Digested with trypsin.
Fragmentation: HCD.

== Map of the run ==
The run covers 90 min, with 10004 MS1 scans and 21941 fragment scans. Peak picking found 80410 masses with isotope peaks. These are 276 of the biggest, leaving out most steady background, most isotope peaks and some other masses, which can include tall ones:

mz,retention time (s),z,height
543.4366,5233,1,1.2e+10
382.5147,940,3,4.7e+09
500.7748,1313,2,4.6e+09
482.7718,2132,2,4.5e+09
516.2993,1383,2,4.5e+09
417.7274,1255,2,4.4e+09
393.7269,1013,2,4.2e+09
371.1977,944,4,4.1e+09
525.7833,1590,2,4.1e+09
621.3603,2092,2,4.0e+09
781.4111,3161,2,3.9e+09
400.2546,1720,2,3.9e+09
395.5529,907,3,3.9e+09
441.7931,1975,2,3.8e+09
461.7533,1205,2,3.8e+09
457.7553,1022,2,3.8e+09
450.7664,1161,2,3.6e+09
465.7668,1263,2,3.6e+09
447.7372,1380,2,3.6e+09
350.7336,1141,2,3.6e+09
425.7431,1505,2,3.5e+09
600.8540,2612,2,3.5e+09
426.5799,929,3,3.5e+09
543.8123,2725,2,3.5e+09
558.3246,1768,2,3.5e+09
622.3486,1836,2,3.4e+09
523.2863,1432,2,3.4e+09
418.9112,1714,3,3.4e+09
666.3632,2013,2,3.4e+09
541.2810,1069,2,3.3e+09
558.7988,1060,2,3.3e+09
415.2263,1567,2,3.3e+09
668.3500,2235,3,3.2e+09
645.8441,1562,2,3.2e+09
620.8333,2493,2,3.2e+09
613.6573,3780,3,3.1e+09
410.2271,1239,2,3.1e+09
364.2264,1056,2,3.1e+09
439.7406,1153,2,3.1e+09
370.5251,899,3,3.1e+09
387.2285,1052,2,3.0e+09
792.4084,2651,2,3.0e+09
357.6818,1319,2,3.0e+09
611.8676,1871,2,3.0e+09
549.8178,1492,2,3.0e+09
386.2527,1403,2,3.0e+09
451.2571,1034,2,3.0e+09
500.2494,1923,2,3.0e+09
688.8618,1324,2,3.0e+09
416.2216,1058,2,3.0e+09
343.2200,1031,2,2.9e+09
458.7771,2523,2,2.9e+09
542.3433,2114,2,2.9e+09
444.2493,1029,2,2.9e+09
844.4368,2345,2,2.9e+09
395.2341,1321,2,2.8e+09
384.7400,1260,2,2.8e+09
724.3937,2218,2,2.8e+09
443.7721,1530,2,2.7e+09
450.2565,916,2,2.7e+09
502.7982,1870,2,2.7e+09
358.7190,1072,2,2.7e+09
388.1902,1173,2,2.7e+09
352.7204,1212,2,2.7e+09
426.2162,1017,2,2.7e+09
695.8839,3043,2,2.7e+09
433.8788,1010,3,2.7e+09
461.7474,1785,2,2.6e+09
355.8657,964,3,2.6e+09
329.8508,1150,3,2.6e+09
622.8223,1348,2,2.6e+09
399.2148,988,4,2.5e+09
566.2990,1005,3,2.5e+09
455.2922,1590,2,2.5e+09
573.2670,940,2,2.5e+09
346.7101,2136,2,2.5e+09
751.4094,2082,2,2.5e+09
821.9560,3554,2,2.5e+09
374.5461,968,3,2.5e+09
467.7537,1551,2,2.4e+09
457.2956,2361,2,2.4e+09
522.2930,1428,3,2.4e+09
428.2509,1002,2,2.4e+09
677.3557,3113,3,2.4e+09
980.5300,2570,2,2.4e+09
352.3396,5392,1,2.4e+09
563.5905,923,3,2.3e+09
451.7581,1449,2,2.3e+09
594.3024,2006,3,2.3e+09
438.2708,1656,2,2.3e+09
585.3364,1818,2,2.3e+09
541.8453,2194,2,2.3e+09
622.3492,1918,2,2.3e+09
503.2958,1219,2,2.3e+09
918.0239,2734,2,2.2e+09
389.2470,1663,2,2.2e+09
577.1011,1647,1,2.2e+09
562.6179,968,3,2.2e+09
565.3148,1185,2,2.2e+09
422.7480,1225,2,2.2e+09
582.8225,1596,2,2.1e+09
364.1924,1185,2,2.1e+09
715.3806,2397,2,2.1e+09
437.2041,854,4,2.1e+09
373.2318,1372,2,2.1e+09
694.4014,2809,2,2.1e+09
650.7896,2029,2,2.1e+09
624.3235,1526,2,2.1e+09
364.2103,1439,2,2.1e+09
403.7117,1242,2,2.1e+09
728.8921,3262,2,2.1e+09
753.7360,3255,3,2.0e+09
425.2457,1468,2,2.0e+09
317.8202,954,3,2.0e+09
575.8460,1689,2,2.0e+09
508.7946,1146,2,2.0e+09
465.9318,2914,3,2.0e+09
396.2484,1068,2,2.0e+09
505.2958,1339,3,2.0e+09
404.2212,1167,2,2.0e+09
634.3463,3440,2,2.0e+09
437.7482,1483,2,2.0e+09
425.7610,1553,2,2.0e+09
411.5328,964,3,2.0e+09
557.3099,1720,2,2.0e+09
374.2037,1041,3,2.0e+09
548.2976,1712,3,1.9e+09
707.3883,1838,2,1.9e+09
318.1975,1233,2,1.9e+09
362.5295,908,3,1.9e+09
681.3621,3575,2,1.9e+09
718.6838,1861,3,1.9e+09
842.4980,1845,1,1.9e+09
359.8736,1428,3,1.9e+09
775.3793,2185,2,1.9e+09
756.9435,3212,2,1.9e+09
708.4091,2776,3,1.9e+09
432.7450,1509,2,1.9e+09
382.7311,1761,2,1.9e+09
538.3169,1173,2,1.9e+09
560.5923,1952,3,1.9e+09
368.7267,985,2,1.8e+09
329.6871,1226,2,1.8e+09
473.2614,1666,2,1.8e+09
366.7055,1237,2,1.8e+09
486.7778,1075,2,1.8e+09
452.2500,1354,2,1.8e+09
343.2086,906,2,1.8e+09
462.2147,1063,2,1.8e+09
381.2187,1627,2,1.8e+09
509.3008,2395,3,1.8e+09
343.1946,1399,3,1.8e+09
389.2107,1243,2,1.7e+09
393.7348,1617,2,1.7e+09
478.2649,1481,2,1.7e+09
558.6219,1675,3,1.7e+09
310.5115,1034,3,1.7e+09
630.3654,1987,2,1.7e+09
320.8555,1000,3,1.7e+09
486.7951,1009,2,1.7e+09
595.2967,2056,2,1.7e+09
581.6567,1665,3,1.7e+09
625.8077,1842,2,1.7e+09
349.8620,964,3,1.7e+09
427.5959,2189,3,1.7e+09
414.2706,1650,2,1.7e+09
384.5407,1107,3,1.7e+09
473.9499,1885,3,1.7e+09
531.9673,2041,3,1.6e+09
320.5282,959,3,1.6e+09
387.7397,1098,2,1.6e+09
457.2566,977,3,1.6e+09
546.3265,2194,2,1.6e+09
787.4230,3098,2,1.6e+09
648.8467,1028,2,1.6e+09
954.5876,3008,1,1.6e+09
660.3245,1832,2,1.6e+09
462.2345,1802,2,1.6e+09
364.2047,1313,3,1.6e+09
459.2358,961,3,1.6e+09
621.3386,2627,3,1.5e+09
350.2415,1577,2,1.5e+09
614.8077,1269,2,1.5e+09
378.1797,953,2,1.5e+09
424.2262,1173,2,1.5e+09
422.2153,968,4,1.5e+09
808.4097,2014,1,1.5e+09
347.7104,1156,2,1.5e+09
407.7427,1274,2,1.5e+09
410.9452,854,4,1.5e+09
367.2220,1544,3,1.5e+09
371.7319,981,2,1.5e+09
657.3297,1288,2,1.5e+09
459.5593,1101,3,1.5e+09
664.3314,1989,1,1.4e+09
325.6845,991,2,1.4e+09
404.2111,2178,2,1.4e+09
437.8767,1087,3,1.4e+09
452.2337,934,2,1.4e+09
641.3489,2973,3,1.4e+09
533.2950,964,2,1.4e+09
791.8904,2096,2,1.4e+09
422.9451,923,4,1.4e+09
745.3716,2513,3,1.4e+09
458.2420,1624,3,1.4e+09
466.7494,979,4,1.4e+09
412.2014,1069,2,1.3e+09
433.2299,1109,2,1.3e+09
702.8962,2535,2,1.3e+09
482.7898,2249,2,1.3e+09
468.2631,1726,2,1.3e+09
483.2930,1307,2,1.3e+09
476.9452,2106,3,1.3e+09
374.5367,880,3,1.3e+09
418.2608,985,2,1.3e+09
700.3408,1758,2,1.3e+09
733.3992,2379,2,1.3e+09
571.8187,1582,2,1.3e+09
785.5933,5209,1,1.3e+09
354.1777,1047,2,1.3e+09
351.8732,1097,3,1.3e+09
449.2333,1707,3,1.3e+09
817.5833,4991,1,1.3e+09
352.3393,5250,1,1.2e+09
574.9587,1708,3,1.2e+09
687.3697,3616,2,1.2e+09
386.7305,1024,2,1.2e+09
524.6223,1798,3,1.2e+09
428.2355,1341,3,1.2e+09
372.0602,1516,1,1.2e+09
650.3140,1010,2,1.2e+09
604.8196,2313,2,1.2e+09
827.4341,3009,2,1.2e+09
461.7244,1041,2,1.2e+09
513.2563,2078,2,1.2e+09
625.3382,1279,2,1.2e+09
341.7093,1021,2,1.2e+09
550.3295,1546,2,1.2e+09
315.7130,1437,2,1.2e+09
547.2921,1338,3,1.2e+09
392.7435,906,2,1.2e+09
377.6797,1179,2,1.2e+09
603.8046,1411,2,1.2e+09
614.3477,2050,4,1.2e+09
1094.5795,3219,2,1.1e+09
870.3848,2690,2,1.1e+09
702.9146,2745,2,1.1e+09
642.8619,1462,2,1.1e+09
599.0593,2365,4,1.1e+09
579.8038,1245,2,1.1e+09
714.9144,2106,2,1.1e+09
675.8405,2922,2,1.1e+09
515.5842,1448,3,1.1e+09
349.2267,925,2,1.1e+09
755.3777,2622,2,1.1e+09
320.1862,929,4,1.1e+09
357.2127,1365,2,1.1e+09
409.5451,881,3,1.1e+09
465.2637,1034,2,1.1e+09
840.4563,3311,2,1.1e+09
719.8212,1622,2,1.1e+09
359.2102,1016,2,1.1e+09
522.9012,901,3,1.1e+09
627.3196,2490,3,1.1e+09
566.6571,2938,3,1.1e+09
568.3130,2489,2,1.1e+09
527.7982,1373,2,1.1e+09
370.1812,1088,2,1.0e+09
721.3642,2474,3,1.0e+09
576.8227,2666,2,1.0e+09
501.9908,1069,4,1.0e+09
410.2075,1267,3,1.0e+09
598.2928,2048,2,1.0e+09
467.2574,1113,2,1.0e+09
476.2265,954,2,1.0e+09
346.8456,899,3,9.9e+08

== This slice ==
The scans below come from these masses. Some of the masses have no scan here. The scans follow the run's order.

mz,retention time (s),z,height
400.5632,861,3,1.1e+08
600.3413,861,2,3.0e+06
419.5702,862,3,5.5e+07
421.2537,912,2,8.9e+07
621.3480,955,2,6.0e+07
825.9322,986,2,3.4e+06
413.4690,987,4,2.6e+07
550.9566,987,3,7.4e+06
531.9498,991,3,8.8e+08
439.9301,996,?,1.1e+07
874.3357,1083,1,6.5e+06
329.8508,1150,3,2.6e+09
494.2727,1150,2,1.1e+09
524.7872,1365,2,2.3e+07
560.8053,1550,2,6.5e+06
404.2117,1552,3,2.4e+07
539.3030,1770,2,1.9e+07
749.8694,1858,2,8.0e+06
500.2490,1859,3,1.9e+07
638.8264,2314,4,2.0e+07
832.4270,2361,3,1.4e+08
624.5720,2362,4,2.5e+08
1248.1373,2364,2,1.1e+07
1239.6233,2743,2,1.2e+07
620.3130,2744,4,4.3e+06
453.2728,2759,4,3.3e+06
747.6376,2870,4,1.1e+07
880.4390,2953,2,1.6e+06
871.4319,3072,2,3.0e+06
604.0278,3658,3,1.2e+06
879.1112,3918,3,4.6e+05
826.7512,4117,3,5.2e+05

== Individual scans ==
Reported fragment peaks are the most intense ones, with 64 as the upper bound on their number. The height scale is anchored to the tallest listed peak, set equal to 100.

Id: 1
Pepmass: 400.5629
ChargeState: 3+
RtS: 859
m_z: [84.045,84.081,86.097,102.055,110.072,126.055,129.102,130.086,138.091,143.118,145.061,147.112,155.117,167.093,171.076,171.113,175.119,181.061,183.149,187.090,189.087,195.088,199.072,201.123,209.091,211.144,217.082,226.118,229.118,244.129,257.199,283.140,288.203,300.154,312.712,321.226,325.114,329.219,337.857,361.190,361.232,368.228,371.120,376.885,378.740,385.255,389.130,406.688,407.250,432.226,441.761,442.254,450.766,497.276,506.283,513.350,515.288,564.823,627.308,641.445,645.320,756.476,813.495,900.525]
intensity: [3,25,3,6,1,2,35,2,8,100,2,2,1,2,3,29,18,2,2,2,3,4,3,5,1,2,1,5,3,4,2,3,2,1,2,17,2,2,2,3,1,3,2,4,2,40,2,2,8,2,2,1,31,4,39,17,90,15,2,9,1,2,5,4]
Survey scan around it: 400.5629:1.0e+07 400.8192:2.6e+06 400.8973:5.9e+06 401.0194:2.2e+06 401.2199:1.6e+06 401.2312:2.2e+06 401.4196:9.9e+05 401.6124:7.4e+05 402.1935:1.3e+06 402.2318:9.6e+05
Matched peaks: 175.119 = y1, 288.203 = y2, 385.255 = y3, 513.350 = y4, 641.445 = y5, 321.226 = y5 2+, 756.476 = y6, 378.740 = y6 2+, 813.495 = y7, 407.250 = y7 2+, 900.525 = y8, 450.766 = y8 2+, 515.288 = y9 2+, 564.823 = y10 2+, 376.885 = y10 3+, 171.113 = b2, 300.154 = b3, 368.228 = y3-NH3, 312.712 = y5-NH3 2+, 441.761 = y8-H2O 2+, 442.254 = y8-NH3 2+, 506.283 = y9-H2O 2+, 143.118 = a2, 145.061 = internal SG, 183.149 = internal PL-CO, 189.087 = internal ES-CO, 199.072 = internal ES-H2O, 201.123 = internal VE-CO, 211.144 = internal PL, 217.082 = internal ES, 229.118 = internal VE, 244.129 = internal DK, 257.199 = internal KK, 389.130 = internal ESGD, 84.045 = imm. E-H2O, 84.081 = imm. K-NH3, 86.097 = imm. L/I, 102.055 = imm. E
Best match: AVESGDKKPLR [99%]

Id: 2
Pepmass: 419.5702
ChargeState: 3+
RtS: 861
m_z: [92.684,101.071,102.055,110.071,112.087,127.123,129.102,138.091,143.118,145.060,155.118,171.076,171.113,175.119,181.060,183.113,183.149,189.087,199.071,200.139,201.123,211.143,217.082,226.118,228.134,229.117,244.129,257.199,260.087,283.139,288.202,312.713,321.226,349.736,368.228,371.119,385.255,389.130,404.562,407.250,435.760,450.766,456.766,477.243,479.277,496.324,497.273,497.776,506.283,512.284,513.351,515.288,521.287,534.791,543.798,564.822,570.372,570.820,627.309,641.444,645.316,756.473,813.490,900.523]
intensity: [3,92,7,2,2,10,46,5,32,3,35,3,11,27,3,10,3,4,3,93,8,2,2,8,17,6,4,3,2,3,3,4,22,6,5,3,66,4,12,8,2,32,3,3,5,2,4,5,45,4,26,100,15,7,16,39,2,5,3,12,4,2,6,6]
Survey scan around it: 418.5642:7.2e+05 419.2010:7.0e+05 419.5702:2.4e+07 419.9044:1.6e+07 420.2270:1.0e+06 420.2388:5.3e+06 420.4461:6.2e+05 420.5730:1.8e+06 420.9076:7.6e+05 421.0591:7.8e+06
Compared with scan 1, the neutral mass is about 57.02 Da heavier. The peaks in common include that scan's y5 2+, y6, y7, y7 2+, y8, y8 2+, y9 2+ and y10 2+. Shifted by that mass: that scan's b2 to 228.134.
Matched peaks: 175.119 = y1, 288.202 = y2, 385.255 = y3, 513.351 = y4, 641.444 = y5, 321.226 = y5 2+, 756.473 = y6, 813.490 = y7, 407.250 = y7 2+, 900.523 = y8, 450.766 = y8 2+, 515.288 = y9 2+, 564.822 = y10 2+, 228.134 = b2, 368.228 = y3-NH3, 496.324 = y4-NH3, 312.713 = y5-NH3 2+, 506.283 = y9-H2O 2+, 101.071 = a1, 200.139 = a2, 145.060 = internal SG, 183.149 = internal PL-CO, 189.087 = internal ES-CO, 199.071 = internal ES-H2O, 201.123 = internal VE-CO, 211.143 = internal PL, 217.082 = internal ES, 229.117 = internal VE, 244.129 = internal DK, 257.199 = internal KK, 260.087 = internal SGD, 389.130 = internal ESGD, 102.055 = imm. E, 112.087 = imm. R-NH3
Best match: [Carbamidomethyl]-AVESGDKKPLR [75%]

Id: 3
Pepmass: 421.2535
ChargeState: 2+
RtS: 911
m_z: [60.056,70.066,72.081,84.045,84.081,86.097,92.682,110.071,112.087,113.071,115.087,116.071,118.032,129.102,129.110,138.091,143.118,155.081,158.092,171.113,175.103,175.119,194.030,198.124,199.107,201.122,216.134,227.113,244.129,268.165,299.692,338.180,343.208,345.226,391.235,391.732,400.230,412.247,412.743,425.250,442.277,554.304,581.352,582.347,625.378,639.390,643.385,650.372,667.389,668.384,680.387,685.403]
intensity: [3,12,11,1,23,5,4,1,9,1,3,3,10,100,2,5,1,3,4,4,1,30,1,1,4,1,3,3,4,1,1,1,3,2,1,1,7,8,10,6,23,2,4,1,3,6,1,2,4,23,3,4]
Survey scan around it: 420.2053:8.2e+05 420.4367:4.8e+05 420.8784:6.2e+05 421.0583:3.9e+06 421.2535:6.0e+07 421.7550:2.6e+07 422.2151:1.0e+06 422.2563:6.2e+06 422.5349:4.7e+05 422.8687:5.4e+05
Matched peaks: 175.119 = y1, 345.226 = y3, 442.277 = y4, 299.692 = y5 2+, 685.403 = y6, 343.208 = y6 2+, 244.129 = b2, 400.230 = b3, 554.304 = b5, 667.389 = b6, 158.092 = y1-NH3, 425.250 = y4-NH3, 581.352 = y5-NH3, 668.384 = y6-NH3, 129.102 = a1, 216.134 = a2, 639.390 = a6, 412.247 = parent-H2O 2+, 412.743 = parent-NH3 2+, 143.118 = internal GL-CO, 155.081 = internal PG, 171.113 = internal GL, 268.165 = internal PGL, 70.066 = imm. P, 72.081 = imm. V, 86.097 = imm. L/I, 112.087 = imm. R-NH3
Best match: [Carbamidomethyl]-VSRPGLR [85%]

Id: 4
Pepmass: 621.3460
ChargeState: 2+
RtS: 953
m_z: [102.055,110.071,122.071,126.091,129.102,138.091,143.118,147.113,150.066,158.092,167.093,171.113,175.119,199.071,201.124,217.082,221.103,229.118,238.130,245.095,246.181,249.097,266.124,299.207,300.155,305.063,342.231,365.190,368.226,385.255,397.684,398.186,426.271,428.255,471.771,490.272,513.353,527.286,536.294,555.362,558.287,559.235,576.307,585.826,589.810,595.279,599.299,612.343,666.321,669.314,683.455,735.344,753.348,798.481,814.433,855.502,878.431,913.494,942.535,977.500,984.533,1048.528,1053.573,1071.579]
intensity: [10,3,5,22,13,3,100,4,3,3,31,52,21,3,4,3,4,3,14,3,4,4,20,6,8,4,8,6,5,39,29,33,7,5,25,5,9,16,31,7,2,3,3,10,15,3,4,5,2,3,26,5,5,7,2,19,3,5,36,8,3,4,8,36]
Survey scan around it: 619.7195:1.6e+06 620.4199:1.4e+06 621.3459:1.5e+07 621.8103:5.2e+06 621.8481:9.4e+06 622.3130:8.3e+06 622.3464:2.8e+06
Against scan 1, the neutral mass is about 42.01 Da heavier. The peaks in common include scan 1's b2, b3, y1 and y3. Moved by the same mass, divided by the ion's charge: scan 1's y4 to 555.362, y5 to 683.455, y5 2+ to 342.231, y6 to 798.481, y7 to 855.502.
Matched peaks: 175.119 = y1, 385.255 = y3, 555.362 = y4, 683.455 = y5, 342.231 = y5 2+, 798.481 = y6, 855.502 = y7, 428.255 = y7 2+, 942.535 = y8, 471.771 = y8 2+, 1071.579 = y9, 536.294 = y9 2+, 585.826 = y10 2+, 171.113 = b2, 300.155 = b3, 559.235 = b6, 158.092 = y1-NH3, 368.226 = y3-NH3, 1053.573 = y9-H2O, 527.286 = y9-H2O 2+, 669.314 = b7-H2O, 143.118 = a2, 612.343 = parent-H2O 2+, 199.071 = internal ES-H2O, 201.124 = internal VE-CO, 217.082 = internal ES, 229.118 = internal VE, 299.207 = internal KK[Acetyl], 102.055 = imm. E, 126.091 = imm. K(ac)-NH3
Best match: AVESGDKK[Acetyl]PLR [60%]; or AVESGDK[Acetyl]KPLR [30%]

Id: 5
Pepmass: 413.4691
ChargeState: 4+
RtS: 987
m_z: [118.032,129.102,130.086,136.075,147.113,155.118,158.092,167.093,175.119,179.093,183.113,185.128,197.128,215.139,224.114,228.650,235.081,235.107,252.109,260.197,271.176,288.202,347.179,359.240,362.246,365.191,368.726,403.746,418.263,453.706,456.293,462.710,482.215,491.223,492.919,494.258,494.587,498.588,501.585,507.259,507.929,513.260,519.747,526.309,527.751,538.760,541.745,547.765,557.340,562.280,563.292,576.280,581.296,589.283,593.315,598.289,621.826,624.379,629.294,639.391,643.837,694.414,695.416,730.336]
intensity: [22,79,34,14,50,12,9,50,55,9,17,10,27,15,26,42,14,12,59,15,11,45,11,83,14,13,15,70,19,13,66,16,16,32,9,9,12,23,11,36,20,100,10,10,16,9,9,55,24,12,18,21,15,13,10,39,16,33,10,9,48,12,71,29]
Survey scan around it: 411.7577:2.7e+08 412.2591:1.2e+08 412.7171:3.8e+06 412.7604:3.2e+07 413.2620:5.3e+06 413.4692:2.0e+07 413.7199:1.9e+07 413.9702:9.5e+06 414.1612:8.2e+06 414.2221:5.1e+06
Matched peaks: 175.119 = y1, 288.202 = y2, 359.240 = y3, 456.293 = y4, 228.650 = y4 2+, 557.340 = y5, 593.315 = y10 2+, 643.837 = y11 2+, 494.258 = y13 3+, 365.191 = b3, 547.765 = b9 2+, 598.289 = b10 2+, 492.919 = b13 3+, 158.092 = y1-NH3, 271.176 = y2-NH3, 347.179 = b3-H2O, 538.760 = b9-H2O 2+, 589.283 = b10-H2O 2+
Best match: [Carbamidomethyl]-IGHTVEREDTPAIR [60%]; or IGH[Carbamidomethyl]TVEREDTPAIR [15%]

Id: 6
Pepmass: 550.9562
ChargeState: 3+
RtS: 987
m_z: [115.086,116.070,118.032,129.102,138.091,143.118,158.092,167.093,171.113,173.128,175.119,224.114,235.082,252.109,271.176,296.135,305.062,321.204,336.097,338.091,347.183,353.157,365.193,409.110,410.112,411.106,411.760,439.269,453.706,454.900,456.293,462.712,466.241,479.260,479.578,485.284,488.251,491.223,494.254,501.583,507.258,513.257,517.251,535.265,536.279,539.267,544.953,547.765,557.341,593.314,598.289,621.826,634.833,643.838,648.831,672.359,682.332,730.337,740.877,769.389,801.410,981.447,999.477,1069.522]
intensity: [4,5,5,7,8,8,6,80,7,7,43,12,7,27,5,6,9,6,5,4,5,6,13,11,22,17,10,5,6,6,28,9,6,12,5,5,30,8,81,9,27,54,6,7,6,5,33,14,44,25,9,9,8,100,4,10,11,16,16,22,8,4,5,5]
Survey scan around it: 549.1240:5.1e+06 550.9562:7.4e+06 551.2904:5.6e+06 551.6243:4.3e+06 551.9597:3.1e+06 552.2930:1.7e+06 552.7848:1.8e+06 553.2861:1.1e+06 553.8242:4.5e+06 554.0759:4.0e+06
Matched peaks: 175.119 = y1, 456.293 = y4, 557.341 = y5, 801.410 = y7, 479.260 = y8 2+, 593.314 = y10 2+, 643.838 = y11 2+, 740.877 = y12 2+, 494.254 = y12 3+, 769.389 = y13 2+, 171.113 = b2, 365.193 = b3, 466.241 = b4, 547.765 = b9 2+, 598.289 = b10 2+, 682.332 = b12 2+, 158.092 = y1-NH3, 271.176 = y2-NH3, 439.269 = y4-NH3, 1069.522 = y9-NH3, 535.265 = y9-NH3 2+, 634.833 = y11-H2O 2+, 347.183 = b3-H2O, 143.118 = a2, 544.953 = parent-H2O 3+, 224.114 = internal GH[Carbamidomethyl]-CO, 252.109 = internal GH[Carbamidomethyl], 296.135 = internal H[Carbamidomethyl]T, 353.157 = internal GH[Carbamidomethyl]T
Best match: IGH[Carbamidomethyl]TVEREDTPAIR [85%]; or [Carbamidomethyl]-IGHTVEREDTPAIR [5%]

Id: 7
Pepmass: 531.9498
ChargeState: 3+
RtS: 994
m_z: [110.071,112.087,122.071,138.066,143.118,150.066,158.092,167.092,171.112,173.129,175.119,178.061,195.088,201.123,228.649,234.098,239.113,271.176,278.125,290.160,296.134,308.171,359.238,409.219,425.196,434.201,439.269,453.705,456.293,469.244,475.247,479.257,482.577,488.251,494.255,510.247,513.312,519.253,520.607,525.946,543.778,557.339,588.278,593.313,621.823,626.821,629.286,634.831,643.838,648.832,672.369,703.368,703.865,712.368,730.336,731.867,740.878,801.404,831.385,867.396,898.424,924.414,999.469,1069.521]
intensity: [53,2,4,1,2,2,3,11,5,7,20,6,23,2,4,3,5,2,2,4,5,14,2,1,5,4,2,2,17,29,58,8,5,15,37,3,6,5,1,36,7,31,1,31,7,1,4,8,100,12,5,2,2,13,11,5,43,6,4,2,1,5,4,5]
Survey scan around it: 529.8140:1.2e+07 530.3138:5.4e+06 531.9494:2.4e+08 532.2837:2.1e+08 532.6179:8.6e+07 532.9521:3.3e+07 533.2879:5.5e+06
Compared with scan 6, this peptide measures about 57.02 Da lighter. The peaks in common include that scan's b2, y1, y4, y5, y7, y8 2+, y10 2+ and y11 2+. Shifted by that mass, divided by the ion's charge: scan 6's b3 to 308.171, b4 to 409.219, b9 2+ to 519.253, y12 2+ to 712.368, y12 3+ to 475.247.
Matched peaks: 175.119 = y1, 359.238 = y3, 456.293 = y4, 228.649 = y4 2+, 557.339 = y5, 672.369 = y6, 801.404 = y7, 479.257 = y8 2+, 543.778 = y9 2+, 593.313 = y10 2+, 643.838 = y11 2+, 712.368 = y12 2+, 475.247 = y12 3+, 740.878 = y13 2+, 494.255 = y13 3+, 171.112 = b2, 308.171 = b3, 409.219 = b4, 519.253 = b9 2+, 158.092 = y1-NH3, 271.176 = y2-NH3, 439.269 = y4-NH3, 1069.521 = y9-NH3, 634.831 = y11-H2O 2+, 703.368 = y12-H2O 2+, 731.867 = y13-H2O 2+, 290.160 = b3-H2O, 510.247 = b9-H2O 2+, 143.118 = a2, 525.946 = parent-H2O 3+, 167.092 = internal GH-CO, 173.129 = internal TV-CO, 195.088 = internal GH, 201.123 = internal TV, 239.113 = internal HT, 278.125 = internal GHT-H2O, 296.134 = internal GHT, 110.071 = imm. H, 112.087 = imm. R-NH3, 703.865 = y12-H2O 2+ M+1
Best match: IGHTVEREDTPAIR [99%]

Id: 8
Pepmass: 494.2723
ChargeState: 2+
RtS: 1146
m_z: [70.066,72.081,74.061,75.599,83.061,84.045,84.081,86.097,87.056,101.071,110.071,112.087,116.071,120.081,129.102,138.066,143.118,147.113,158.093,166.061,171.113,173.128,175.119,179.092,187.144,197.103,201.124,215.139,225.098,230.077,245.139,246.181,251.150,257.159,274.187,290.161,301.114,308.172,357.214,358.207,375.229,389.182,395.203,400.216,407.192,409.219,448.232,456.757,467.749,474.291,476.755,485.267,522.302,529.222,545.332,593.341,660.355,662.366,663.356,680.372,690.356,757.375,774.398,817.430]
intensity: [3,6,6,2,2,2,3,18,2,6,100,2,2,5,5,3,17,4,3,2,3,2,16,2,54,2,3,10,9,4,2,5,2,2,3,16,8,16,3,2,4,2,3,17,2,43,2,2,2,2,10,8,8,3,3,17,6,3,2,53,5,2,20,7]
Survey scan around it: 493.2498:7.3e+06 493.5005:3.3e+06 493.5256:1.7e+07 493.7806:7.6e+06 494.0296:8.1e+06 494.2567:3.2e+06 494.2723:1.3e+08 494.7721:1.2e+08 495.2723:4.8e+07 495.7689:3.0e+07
Matched peaks: 175.119 = y1, 274.187 = y2, 522.302 = y4, 593.341 = y5, 680.372 = y6, 817.430 = y7, 409.219 = y7 2+, 171.113 = b2, 308.172 = b3, 395.203 = b4, 158.093 = y1-NH3, 257.159 = y2-NH3, 358.207 = y3-NH3, 662.366 = y6-H2O, 400.216 = y7-H2O 2+, 456.757 = y8-H2O 2+, 290.161 = b3-H2O, 448.232 = b5-H2O, 143.118 = a2, 485.267 = parent-H2O 2+, 173.128 = internal TV-CO, 197.103 = internal HS-CO, 201.124 = internal TV, 225.098 = internal HS, 251.150 = internal LH, 407.192 = internal SAFT, 72.081 = imm. V, 74.061 = imm. T, 86.097 = imm. L/I, 110.071 = imm. H, 112.087 = imm. R-NH3, 120.081 = imm. F
Best match: GLHSAFTVR [99%]

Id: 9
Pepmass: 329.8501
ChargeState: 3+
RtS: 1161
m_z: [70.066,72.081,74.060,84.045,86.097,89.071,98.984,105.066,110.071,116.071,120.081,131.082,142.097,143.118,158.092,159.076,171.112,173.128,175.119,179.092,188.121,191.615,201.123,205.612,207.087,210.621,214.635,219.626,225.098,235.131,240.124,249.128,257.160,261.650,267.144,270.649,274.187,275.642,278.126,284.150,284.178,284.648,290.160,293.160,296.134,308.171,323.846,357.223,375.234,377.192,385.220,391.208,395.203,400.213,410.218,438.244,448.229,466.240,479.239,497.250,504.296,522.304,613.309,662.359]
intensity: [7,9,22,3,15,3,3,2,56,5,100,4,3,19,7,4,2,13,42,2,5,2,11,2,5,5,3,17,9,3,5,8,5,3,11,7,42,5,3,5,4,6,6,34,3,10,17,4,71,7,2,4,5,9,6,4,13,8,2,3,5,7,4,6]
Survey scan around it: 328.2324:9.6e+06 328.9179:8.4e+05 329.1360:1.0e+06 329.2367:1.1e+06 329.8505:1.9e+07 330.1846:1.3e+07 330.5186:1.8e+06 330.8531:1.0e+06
Same neutral mass as scan 8, at another charge and at about the same time. The peaks in common include scan 8's b2, b3, b4, y1, y2 and y4.
Matched peaks: 175.119 = y1, 274.187 = y2, 375.234 = y3, 188.121 = y3 2+, 522.304 = y4, 171.112 = b2, 308.171 = b3, 395.203 = b4, 466.240 = b5, 613.309 = b6, 158.092 = y1-NH3, 257.160 = y2-NH3, 357.223 = y3-H2O, 504.296 = y4-H2O, 662.359 = y6-H2O, 400.213 = y7-H2O 2+, 290.160 = b3-H2O, 377.192 = b4-H2O, 448.229 = b5-H2O, 143.118 = a2, 438.244 = a5, 323.846 = parent-H2O 3+, 131.082 = internal SA-CO, 159.076 = internal SA, 173.128 = internal TV-CO, 201.123 = internal TV, 207.087 = internal HS-H2O, 225.098 = internal HS, 278.126 = internal HSA-H2O, 296.134 = internal HSA, 72.081 = imm. V, 74.060 = imm. T, 86.097 = imm. L/I, 110.071 = imm. H, 120.081 = imm. F
Best match: GLHSAFTVR [99%]

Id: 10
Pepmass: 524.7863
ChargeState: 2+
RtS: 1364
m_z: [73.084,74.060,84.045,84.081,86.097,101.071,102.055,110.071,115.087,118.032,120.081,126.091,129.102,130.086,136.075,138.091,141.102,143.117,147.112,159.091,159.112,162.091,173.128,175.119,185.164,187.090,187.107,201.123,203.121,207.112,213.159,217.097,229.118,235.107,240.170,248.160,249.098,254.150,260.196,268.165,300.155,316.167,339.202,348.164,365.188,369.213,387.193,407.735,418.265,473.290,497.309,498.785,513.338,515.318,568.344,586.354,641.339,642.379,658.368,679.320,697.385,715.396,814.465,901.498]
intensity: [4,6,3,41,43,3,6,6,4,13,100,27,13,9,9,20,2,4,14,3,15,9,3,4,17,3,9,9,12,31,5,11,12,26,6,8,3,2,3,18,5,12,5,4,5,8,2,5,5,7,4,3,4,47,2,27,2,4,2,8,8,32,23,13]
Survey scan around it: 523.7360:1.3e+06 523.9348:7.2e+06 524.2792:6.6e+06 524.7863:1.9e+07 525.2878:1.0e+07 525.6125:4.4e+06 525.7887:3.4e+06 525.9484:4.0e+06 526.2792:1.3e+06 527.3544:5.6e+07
Matched peaks: 147.112 = y1, 248.160 = y2, 418.265 = y3, 515.318 = y4, 586.354 = y5, 715.396 = y6, 814.465 = y7, 407.735 = y7 2+, 901.498 = y8, 235.107 = b2, 129.102 = y1-H2O, 130.086 = y1-NH3, 497.309 = y4-H2O, 568.344 = y5-H2O, 697.385 = y6-H2O, 217.097 = b2-H2O, 316.167 = b3-H2O, 207.112 = a2, 159.112 = internal SV-CO, 187.107 = internal SV, 201.123 = internal VE-CO, 229.118 = internal VE, 240.170 = internal PK[Acetyl]-CO, 268.165 = internal PK[Acetyl], 300.155 = internal VEA, 339.202 = internal APK[Acetyl], 369.213 = internal PK[Acetyl]T, 74.060 = imm. T, 84.045 = imm. E-H2O, 84.081 = imm. K-NH3, 102.055 = imm. E, 120.081 = imm. F, 126.091 = imm. K(ac)-NH3, 143.117 = imm. K(ac)
Best match: FSVEAPK[Acetyl]TK [90%]

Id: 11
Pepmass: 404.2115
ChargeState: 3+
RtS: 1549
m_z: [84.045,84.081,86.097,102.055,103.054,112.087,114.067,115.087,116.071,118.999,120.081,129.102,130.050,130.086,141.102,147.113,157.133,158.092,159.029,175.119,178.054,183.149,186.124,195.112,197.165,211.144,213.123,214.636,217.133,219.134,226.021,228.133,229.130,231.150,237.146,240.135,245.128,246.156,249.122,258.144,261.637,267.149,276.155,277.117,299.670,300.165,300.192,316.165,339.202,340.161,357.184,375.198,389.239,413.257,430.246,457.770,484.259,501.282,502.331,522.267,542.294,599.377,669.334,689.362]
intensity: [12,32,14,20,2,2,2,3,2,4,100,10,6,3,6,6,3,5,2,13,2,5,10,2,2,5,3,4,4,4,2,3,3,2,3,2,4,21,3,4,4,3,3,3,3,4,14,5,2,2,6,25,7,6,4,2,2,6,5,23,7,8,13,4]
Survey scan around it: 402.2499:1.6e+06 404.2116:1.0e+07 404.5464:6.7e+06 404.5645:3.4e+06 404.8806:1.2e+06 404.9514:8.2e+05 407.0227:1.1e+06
Matched peaks: 175.119 = y1, 246.156 = y2, 375.198 = y3, 522.267 = y4, 261.637 = y4 2+, 669.334 = y5, 300.165 = b2, 542.294 = b4, 689.362 = b5, 158.092 = y1-NH3, 229.130 = y2-NH3, 357.184 = y3-H2O, 228.133 = internal NI, 249.122 = internal EF-CO, 277.117 = internal EF, 84.045 = imm. E-H2O, 86.097 = imm. L/I, 102.055 = imm. E, 112.087 = imm. R-NH3, 120.081 = imm. F
Best match: K[Carbamidomethyl]NIEFFEAR [45%]; or [Carbamidomethyl]-KNIEFFEAR [35%]

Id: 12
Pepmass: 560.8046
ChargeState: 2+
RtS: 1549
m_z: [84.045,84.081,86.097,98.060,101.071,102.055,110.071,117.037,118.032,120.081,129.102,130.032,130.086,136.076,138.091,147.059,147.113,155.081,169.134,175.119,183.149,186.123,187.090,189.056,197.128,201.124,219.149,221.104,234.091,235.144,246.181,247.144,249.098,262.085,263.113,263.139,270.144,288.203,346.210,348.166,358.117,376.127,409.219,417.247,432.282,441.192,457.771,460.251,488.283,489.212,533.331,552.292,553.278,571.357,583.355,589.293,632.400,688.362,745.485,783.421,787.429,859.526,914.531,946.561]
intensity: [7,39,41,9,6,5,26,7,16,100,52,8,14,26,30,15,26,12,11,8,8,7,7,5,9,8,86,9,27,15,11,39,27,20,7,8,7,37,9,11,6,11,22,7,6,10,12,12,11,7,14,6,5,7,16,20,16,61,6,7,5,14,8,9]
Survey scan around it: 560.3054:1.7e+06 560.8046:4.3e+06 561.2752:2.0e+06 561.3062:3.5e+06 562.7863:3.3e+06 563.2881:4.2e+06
Matched peaks: 147.113 = y1, 246.181 = y2, 432.282 = y4, 533.331 = y5, 632.400 = y6, 745.485 = y7, 859.526 = y8, 946.561 = y9, 262.085 = b2, 376.127 = b3, 489.212 = b4, 129.102 = y1-H2O, 130.086 = y1-NH3, 358.117 = b3-H2O, 147.059 = a1, 234.091 = a2, 552.292 = parent-NH3 2+, 84.081 = imm. K-NH3, 86.097 = imm. L/I
Best match: [Carbamyl]-MSNLVTSVVK [80%]

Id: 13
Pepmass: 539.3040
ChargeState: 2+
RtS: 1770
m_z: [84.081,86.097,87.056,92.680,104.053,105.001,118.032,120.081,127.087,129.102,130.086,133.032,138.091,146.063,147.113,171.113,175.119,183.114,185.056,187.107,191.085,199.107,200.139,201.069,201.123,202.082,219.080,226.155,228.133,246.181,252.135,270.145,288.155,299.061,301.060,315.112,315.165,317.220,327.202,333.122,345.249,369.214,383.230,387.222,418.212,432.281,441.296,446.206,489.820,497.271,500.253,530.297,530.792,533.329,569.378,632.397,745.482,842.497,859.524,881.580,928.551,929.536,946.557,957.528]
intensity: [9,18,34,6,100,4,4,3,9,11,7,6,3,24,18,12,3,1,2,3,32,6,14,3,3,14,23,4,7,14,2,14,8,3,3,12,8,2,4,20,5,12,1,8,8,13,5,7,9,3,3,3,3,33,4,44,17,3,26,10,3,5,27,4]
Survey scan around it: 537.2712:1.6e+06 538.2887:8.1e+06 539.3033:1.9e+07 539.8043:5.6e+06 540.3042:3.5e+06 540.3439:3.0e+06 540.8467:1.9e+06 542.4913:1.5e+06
Matched peaks: 147.113 = y1, 246.181 = y2, 345.249 = y3, 432.281 = y4, 533.329 = y5, 632.397 = y6, 745.482 = y7, 859.524 = y8, 946.557 = y9, 219.080 = b2, 333.122 = b3, 446.206 = b4, 129.102 = y1-H2O, 130.086 = y1-NH3, 842.497 = y8-NH3, 928.551 = y9-H2O, 929.536 = y9-NH3, 201.069 = b2-H2O, 315.112 = b3-H2O, 191.085 = a2, 418.212 = a4, 530.297 = parent-H2O 2+, 530.792 = parent-NH3 2+, 183.114 = internal VT-H2O, 187.107 = internal SV, 200.139 = internal NL-CO, 201.123 = internal VT, 202.082 = internal SN, 228.133 = internal NL, 270.145 = internal VTS-H2O, 288.155 = internal VTS, 315.165 = internal SNL, 327.202 = internal NLV, 387.222 = internal VTSV, 84.081 = imm. K-NH3, 86.097 = imm. L/I, 87.056 = imm. N, 104.053 = imm. M
Best match: MSNLVTSVVK [99%]

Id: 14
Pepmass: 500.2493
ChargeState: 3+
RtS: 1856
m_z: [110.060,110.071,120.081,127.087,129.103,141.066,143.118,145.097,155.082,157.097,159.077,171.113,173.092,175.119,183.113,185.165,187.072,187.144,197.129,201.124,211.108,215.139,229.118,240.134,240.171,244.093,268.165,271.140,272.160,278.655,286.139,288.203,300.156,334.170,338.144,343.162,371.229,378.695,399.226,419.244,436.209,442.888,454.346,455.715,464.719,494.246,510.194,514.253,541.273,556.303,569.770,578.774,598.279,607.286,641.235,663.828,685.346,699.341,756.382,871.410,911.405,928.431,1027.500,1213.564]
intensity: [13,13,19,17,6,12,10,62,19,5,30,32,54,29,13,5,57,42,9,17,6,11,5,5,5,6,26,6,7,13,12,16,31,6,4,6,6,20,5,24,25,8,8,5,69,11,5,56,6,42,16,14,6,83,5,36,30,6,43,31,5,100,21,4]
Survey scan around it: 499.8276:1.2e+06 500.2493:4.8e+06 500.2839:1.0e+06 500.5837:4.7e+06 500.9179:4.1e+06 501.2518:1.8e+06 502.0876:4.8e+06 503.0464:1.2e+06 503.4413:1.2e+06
Matched peaks: 175.119 = y1, 288.203 = y2, 419.244 = y3, 556.303 = y4, 278.655 = y4 2+, 685.346 = y5, 756.382 = y6, 378.695 = y6 2+, 871.410 = y7, 436.209 = y7 2+, 928.431 = y8, 464.719 = y8 2+, 1027.500 = y9, 514.253 = y9 2+, 578.774 = y10 2+, 1213.564 = y11, 607.286 = y11 2+, 663.828 = y12 2+, 442.888 = y12 3+, 173.092 = b2, 334.170 = y5-H2O 2+, 911.405 = y8-NH3, 455.715 = y8-H2O 2+, 569.770 = y10-H2O 2+, 598.279 = y11-H2O 2+, 155.082 = b2-H2O, 268.165 = b3-H2O, 145.097 = a2, 494.246 = parent-H2O 3+, 129.103 = internal VG-CO, 143.118 = internal LG-CO, 157.097 = internal VG, 159.077 = internal GE-CO, 171.113 = internal LG, 187.072 = internal GE, 187.144 = internal TL-CO, 197.129 = internal TL-H2O, 201.124 = internal EV-CO, 211.108 = internal EV-H2O, 215.139 = internal TL, 229.118 = internal EV, 244.093 = internal GN[Deamidated]A, 272.160 = internal TLG, 286.139 = internal GEV, 300.156 = internal LGE, 338.144 = internal AEH, 343.162 = internal GEVG, 399.226 = internal LGEV, 110.071 = imm. H
Best match: ATLGEVGN[Deamidated]AEHMLR [99%]

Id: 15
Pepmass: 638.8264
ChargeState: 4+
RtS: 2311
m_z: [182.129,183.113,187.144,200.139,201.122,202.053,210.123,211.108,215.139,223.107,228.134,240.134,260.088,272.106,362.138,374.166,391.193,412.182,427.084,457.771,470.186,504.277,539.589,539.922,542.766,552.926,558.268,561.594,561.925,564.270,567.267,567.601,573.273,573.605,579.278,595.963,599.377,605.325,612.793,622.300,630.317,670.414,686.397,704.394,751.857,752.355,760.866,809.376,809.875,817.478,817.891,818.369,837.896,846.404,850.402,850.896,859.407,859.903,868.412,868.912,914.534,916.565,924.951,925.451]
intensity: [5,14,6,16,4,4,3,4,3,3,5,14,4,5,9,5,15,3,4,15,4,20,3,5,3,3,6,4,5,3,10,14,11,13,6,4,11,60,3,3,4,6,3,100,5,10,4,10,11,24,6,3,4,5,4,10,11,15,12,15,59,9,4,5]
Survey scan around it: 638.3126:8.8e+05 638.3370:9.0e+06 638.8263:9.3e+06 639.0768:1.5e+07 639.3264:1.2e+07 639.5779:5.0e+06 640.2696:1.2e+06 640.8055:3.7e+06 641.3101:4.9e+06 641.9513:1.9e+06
Matched peaks: 391.193 = y3, 504.277 = y4, 605.325 = y5, 704.394 = y6, 817.478 = y7, 228.134 = b2, 630.317 = b12 2+, 760.866 = b14 2+, 817.891 = b15 2+, 868.412 = b16 2+, 579.278 = b16 3+, 924.951 = b17 2+, 374.166 = y3-NH3, 210.123 = b2-H2O, 211.108 = b2-NH3, 412.182 = b4-H2O, 470.186 = b5-NH3, 542.766 = b10-NH3 2+, 751.857 = b14-H2O 2+, 752.355 = b14-NH3 2+, 809.376 = b15-NH3 2+, 859.407 = b16-H2O 2+, 859.903 = b16-NH3 2+, 200.139 = a2, 183.113 = internal VT-H2O, 187.144 = internal TI-CO, 201.122 = internal VT, 215.139 = internal TI, 260.088 = internal SDG, 809.875 = b15-NH3 2+ M+1, 868.912 = b16 2+ M+1, 925.451 = b17 2+ M+1
Best match: QVSDGVAH[Carbamidomethyl]IHASFNNTIVTITDR [20%]; or QVSDGVAHIH[Carbamidomethyl]ASFNNTIVTITDR [20%]

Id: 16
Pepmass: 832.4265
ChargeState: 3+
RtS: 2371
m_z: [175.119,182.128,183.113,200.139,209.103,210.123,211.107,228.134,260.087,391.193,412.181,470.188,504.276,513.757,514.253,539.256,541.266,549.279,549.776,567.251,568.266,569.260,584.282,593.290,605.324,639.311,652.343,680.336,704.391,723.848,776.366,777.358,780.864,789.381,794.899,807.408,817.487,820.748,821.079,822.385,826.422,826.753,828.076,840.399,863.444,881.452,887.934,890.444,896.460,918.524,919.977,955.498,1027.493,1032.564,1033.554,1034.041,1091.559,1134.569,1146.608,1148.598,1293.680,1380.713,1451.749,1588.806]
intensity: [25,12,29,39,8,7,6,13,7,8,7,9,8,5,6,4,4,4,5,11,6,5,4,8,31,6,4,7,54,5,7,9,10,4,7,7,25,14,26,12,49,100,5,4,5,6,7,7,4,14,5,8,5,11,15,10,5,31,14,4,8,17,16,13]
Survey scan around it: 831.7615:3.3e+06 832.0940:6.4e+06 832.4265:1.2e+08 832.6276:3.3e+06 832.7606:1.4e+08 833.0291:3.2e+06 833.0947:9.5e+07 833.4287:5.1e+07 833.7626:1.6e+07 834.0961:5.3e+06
Matched peaks: 175.119 = y1, 391.193 = y3, 504.276 = y4, 605.324 = y5, 704.391 = y6, 918.524 = y8, 1032.564 = y9, 1146.608 = y10, 1293.680 = y11, 1380.713 = y12, 1451.749 = y13, 1588.806 = y14, 794.899 = y14 2+, 919.977 = y16 2+, 955.498 = y17 2+, 1033.554 = y19 2+, 1134.569 = y21 2+, 228.134 = b2, 789.381 = b15 2+, 210.123 = b2-H2O, 211.107 = b2-NH3, 412.181 = b4-H2O, 470.188 = b5-NH3, 568.266 = b6-H2O, 569.260 = b6-NH3, 639.311 = b7-H2O, 776.366 = b8-H2O, 777.358 = b8-NH3, 890.444 = b9-NH3, 1027.493 = b10-NH3, 513.757 = b10-H2O 2+, 514.253 = b10-NH3 2+, 549.279 = b11-H2O 2+, 549.776 = b11-NH3 2+, 593.290 = b12-NH3 2+, 723.848 = b14-NH3 2+, 780.864 = b15-NH3 2+, 887.934 = b17-NH3 2+, 200.139 = a2, 826.422 = parent-H2O 3+, 826.753 = parent-NH3 3+, 209.103 = internal AH, 260.087 = internal SDG
Best match: QVSDGVAHIHASFNNTIVTITDR [99%]

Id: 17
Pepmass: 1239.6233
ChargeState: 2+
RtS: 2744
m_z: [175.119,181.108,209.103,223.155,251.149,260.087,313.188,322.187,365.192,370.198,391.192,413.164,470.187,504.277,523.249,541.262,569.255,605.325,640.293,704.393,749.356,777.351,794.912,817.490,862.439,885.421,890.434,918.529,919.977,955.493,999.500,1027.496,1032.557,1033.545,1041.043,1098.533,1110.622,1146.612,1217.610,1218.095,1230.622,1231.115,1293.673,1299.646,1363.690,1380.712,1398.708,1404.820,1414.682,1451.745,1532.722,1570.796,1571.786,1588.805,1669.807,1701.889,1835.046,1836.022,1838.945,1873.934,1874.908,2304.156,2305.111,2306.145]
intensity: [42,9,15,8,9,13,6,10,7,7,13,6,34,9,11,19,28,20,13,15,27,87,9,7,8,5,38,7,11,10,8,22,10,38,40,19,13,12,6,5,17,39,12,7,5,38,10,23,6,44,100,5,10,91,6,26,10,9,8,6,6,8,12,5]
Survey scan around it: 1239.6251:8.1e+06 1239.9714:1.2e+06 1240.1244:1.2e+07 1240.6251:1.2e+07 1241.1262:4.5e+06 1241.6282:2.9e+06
Compared with scan 16, this peptide measures about 17.03 Da lighter. Shared peaks include scan 16's y11, y12, y13, y14, y14 2+, y16 2+, y17 2+ and y19 2+.
Matched peaks: 175.119 = y1, 391.192 = y3, 504.277 = y4, 605.325 = y5, 704.393 = y6, 918.529 = y8, 1032.557 = y9, 1146.612 = y10, 1293.673 = y11, 1380.712 = y12, 1451.745 = y13, 1588.805 = y14, 794.912 = y14 2+, 1701.889 = y15, 1838.945 = y16, 919.977 = y16 2+, 955.493 = y17 2+, 1033.545 = y19 2+, 413.164 = b4, 470.187 = b5, 569.255 = b6, 640.293 = b7, 777.351 = b8, 890.434 = b9, 1027.496 = b10, 1098.533 = b11, 1873.934 = b18, 1363.690 = y12-NH3, 1570.796 = y14-H2O, 1571.786 = y14-NH3, 541.262 = b11-NH3 2+, 749.356 = a8, 862.439 = a9, 999.500 = a10, 1230.622 = parent-H2O 2+, 1231.115 = parent-NH3 2+, 181.108 = internal AH-CO, 209.103 = internal AH, 223.155 = internal HI-CO, 251.149 = internal HI, 260.087 = internal SDG, 322.187 = internal AHI, 365.192 = internal GVAH
Best match: [Gln->pyro-Glu]-QVSDGVAHIHASFNNTIVTITDR [99%]

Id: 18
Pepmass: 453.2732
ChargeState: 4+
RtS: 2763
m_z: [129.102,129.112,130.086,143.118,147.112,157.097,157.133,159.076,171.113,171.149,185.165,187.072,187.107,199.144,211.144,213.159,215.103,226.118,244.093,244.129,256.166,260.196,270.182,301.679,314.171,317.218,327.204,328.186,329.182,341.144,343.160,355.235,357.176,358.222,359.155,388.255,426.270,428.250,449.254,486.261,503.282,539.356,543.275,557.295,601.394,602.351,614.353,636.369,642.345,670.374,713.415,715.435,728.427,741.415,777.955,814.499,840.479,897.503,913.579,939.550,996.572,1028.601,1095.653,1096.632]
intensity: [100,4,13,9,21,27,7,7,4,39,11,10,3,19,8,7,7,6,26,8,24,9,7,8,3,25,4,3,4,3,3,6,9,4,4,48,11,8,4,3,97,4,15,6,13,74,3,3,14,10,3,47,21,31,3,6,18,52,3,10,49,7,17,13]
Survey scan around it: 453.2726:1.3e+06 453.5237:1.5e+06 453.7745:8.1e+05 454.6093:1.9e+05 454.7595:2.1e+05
Matched peaks: 147.112 = y1, 260.196 = y2, 317.218 = y3, 388.255 = y4, 503.282 = y5, 602.351 = y6, 301.679 = y6 2+, 715.435 = y7, 358.222 = y7 2+, 814.499 = y8, 913.579 = y9, 1028.601 = y10, 636.369 = y12 2+, 728.427 = y14 2+, 777.955 = y15 2+, 157.097 = b2, 256.166 = b3, 355.235 = b4, 426.270 = b5, 539.356 = b6, 897.503 = b9, 449.254 = b9 2+, 996.572 = b10, 1095.653 = b11, 130.086 = y1-NH3, 486.261 = y5-NH3, 129.102 = a2, 143.118 = internal VA-CO, 159.076 = internal DA-CO, 171.113 = internal VA, 171.149 = internal VV-CO, 185.165 = internal VL-CO, 187.072 = internal DA, 187.107 = internal DV-CO, 199.144 = internal VV, 213.159 = internal VL, 215.103 = internal DV, 244.093 = internal DAG, 244.129 = internal DK, 270.182 = internal VVA, 314.171 = internal DVV, 328.186 = internal LVD, 343.160 = internal VDAG, 357.176 = internal DAGL, 359.155 = internal DKD, 428.250 = internal AIDK
Best match: GVVVAIDKDVVLVDAGLK [99%]

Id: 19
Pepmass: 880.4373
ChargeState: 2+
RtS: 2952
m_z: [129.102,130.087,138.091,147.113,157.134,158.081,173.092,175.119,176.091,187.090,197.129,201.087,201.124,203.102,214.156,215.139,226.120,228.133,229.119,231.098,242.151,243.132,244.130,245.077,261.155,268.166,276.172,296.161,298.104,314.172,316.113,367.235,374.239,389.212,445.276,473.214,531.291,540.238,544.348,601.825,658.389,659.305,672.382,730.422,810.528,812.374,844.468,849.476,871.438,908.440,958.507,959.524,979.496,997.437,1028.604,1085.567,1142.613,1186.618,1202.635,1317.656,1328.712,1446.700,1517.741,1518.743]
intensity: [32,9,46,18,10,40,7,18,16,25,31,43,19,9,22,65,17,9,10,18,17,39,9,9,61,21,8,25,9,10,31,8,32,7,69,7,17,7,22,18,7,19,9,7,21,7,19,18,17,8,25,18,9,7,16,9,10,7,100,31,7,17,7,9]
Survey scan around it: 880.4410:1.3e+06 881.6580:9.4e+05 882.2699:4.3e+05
Matched peaks: 147.113 = y1, 261.155 = y2, 374.239 = y3, 445.276 = y4, 544.348 = y5, 730.422 = y6, 844.468 = y7, 958.507 = y8, 1202.635 = y10, 601.825 = y10 2+, 1317.656 = y11, 1446.700 = y12, 1517.741 = y13, 243.132 = b2, 314.172 = b3, 129.102 = y1-H2O, 130.087 = y1-NH3, 244.130 = y2-NH3, 296.161 = b3-H2O, 540.238 = b5-H2O, 215.139 = a2, 871.438 = parent-H2O 2+, 173.092 = internal AE-CO, 201.087 = internal AE, 228.133 = internal LN, 245.077 = internal ED, 298.104 = internal AED-H2O, 316.113 = internal AED, 473.214 = internal PFNN, 1518.743 = y13 M+1
Best match: Q[Deamidated]LAEDPFNNWVALNK [99%]

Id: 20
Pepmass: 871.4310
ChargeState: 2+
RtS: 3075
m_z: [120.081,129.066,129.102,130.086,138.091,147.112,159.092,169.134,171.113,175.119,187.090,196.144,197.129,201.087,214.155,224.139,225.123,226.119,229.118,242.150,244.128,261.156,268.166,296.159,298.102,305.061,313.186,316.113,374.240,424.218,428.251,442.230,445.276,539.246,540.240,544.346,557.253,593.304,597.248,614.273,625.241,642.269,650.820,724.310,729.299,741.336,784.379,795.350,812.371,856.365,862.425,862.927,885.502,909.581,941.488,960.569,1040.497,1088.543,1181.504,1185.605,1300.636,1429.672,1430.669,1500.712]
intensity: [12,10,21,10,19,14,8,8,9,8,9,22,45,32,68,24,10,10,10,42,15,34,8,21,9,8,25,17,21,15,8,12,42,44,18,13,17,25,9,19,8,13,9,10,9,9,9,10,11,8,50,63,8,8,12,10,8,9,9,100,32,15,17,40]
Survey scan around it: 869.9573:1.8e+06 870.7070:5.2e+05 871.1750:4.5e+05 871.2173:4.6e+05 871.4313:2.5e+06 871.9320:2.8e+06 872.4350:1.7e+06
Matched peaks: 147.112 = y1, 261.156 = y2, 374.240 = y3, 445.276 = y4, 544.346 = y5, 941.488 = y8, 1088.543 = y9, 1185.605 = y10, 593.304 = y10 2+, 1300.636 = y11, 650.820 = y11 2+, 1429.672 = y12, 1500.712 = y13, 242.150 = b2, 313.186 = b3, 442.230 = b4, 557.253 = b5, 129.102 = y1-H2O, 130.086 = y1-NH3, 244.128 = y2-NH3, 428.251 = y4-NH3, 224.139 = b2-H2O, 225.123 = b2-NH3, 296.159 = b3-NH3, 424.218 = b4-H2O, 539.246 = b5-H2O, 1181.504 = b10-NH3, 214.155 = a2, 862.425 = parent-H2O 2+, 862.927 = parent-NH3 2+, 171.113 = internal VA, 201.087 = internal AE, 298.102 = internal AED-H2O, 316.113 = internal AED, 642.269 = internal PFNN[Ammonia-loss]W, 741.336 = internal PFNN[Ammonia-loss]WV, 120.081 = imm. F, 159.092 = imm. W, 1430.669 = y12 M+1
Best match: QLAEDPFNN[Ammonia-loss]WVALNK [35%]; or QLAEDPFN[Ammonia-loss]NWVALNK [35%]

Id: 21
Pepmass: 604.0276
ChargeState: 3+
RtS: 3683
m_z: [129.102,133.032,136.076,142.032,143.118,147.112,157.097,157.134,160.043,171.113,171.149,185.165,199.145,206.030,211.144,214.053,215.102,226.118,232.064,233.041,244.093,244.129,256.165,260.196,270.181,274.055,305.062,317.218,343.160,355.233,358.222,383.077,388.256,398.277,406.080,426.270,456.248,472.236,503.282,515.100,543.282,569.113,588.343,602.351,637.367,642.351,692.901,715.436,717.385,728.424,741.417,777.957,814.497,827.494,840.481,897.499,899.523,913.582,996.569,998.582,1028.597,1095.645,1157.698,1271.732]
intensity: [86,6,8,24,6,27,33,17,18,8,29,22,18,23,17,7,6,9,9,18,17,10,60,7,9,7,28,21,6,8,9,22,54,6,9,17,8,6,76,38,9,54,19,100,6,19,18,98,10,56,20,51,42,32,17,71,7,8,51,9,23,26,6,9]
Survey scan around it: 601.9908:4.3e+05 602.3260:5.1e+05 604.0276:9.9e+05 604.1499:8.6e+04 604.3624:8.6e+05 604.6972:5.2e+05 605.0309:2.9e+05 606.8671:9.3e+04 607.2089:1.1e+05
The same neutral mass as scan 18, at another charge, but 15 min later. The peaks in common include scan 18's y6, y7, y7 2+, y8, y9, y10, y14 2+ and y15 2+.
Matched peaks: 147.112 = y1, 260.196 = y2, 317.218 = y3, 388.256 = y4, 503.282 = y5, 602.351 = y6, 715.436 = y7, 358.222 = y7 2+, 814.497 = y8, 913.582 = y9, 1028.597 = y10, 1271.732 = y12, 692.901 = y13 2+, 728.424 = y14 2+, 777.957 = y15 2+, 827.494 = y16 2+, 157.097 = b2, 256.165 = b3, 355.233 = b4, 426.270 = b5, 897.499 = b9, 996.569 = b10, 1095.645 = b11, 129.102 = a2, 398.277 = a5, 143.118 = internal VA-CO, 171.113 = internal VA, 171.149 = internal VV-CO, 199.145 = internal VV, 215.102 = internal DV, 244.093 = internal DAG, 244.129 = internal DK, 270.181 = internal VVA, 343.160 = internal VDAG
Best match: GVVVAIDKDVVLVDAGLK [99%]

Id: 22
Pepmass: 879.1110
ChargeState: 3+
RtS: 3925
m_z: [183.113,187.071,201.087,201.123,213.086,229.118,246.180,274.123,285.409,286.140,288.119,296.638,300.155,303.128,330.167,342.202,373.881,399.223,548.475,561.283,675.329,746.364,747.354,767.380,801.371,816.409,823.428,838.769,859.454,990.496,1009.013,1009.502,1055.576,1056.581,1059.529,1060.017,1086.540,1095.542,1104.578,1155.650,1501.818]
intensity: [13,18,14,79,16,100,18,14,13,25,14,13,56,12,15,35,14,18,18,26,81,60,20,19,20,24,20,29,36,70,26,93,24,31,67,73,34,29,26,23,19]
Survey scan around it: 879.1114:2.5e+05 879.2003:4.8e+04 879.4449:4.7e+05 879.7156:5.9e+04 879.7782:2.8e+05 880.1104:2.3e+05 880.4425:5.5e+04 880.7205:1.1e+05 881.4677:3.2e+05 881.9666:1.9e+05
Matched peaks: no assignments
Best match: unknown

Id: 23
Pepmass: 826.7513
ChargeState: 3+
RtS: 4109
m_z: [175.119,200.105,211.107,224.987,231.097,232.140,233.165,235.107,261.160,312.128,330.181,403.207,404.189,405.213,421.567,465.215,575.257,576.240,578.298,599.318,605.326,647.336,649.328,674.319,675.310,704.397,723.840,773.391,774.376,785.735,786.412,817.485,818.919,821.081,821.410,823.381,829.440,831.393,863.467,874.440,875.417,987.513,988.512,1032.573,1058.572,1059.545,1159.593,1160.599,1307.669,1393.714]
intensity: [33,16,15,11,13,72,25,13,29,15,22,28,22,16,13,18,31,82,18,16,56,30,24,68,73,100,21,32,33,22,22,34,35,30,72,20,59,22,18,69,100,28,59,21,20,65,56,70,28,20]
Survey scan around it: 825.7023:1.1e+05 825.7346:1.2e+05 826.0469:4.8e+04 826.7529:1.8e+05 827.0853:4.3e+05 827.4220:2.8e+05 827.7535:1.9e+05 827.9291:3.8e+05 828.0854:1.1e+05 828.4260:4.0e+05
Matched peaks: 175.119 = y1, 605.326 = y5, 704.397 = y6, 817.485 = y7, 1032.573 = y9, 723.840 = b14 2+, 831.393 = b16 2+, 987.513 = y18-H2O 2+, 211.107 = b2-NH3, 821.081 = parent-NH3 3+, 821.410 = parent-NH3 3+ M+1
Best match: QVSDGVAHIHASFN[Ammonia-loss]NTIVTITDR [30%]; or Q[Ammonia-loss]VSDGVAHIHASFNNTIVTITDR [5%]

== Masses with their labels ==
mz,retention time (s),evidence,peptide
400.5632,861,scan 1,AVESGDKKPLR
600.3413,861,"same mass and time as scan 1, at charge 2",AVESGDKKPLR
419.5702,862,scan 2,[Carbamidomethyl]-AVESGDKKPLR (uncertain)
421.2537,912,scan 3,[Carbamidomethyl]-VSRPGLR
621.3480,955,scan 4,AVESGDKK[Acetyl]PLR (site uncertain)
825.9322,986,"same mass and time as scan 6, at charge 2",IGH[Carbamidomethyl]TVEREDTPAIR (site uncertain)
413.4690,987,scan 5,[Carbamidomethyl]-IGHTVEREDTPAIR (uncertain)
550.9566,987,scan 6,IGH[Carbamidomethyl]TVEREDTPAIR (site uncertain)
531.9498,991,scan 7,IGHTVEREDTPAIR
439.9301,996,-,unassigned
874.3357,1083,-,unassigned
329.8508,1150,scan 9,GLHSAFTVR
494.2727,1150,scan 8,GLHSAFTVR
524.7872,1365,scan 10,FSVEAPK[Acetyl]TK
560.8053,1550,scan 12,[Carbamyl]-MSNLVTSVVK (uncertain)
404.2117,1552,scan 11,K[Carbamidomethyl]NIEFFEAR (only a guess)
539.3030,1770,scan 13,MSNLVTSVVK
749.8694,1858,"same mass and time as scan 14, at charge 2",ATLGEVGN[Deamidated]AEHMLR
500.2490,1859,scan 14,ATLGEVGN[Deamidated]AEHMLR
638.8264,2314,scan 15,QVSDGVAH[Carbamidomethyl]IHASFNNTIVTITDR (only a guess)
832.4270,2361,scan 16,QVSDGVAHIHASFNNTIVTITDR
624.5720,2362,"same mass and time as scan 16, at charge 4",QVSDGVAHIHASFNNTIVTITDR
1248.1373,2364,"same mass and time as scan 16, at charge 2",QVSDGVAHIHASFNNTIVTITDR
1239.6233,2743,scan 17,[Gln->pyro-Glu]-QVSDGVAHIHASFNNTIVTITDR
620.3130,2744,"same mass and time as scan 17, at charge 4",[Gln->pyro-Glu]-QVSDGVAHIHASFNNTIVTITDR
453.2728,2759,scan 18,GVVVAIDKDVVLVDAGLK
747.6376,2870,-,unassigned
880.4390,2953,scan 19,Q[Deamidated]LAEDPFNNWVALNK
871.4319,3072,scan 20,QLAEDPFNN[Ammonia-loss]WVALNK (only a guess)
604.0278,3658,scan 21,GVVVAIDKDVVLVDAGLK
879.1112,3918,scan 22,unassigned
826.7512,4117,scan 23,QVSDGVAHIHASFN[Ammonia-loss]NTIVTITDR (only a guess)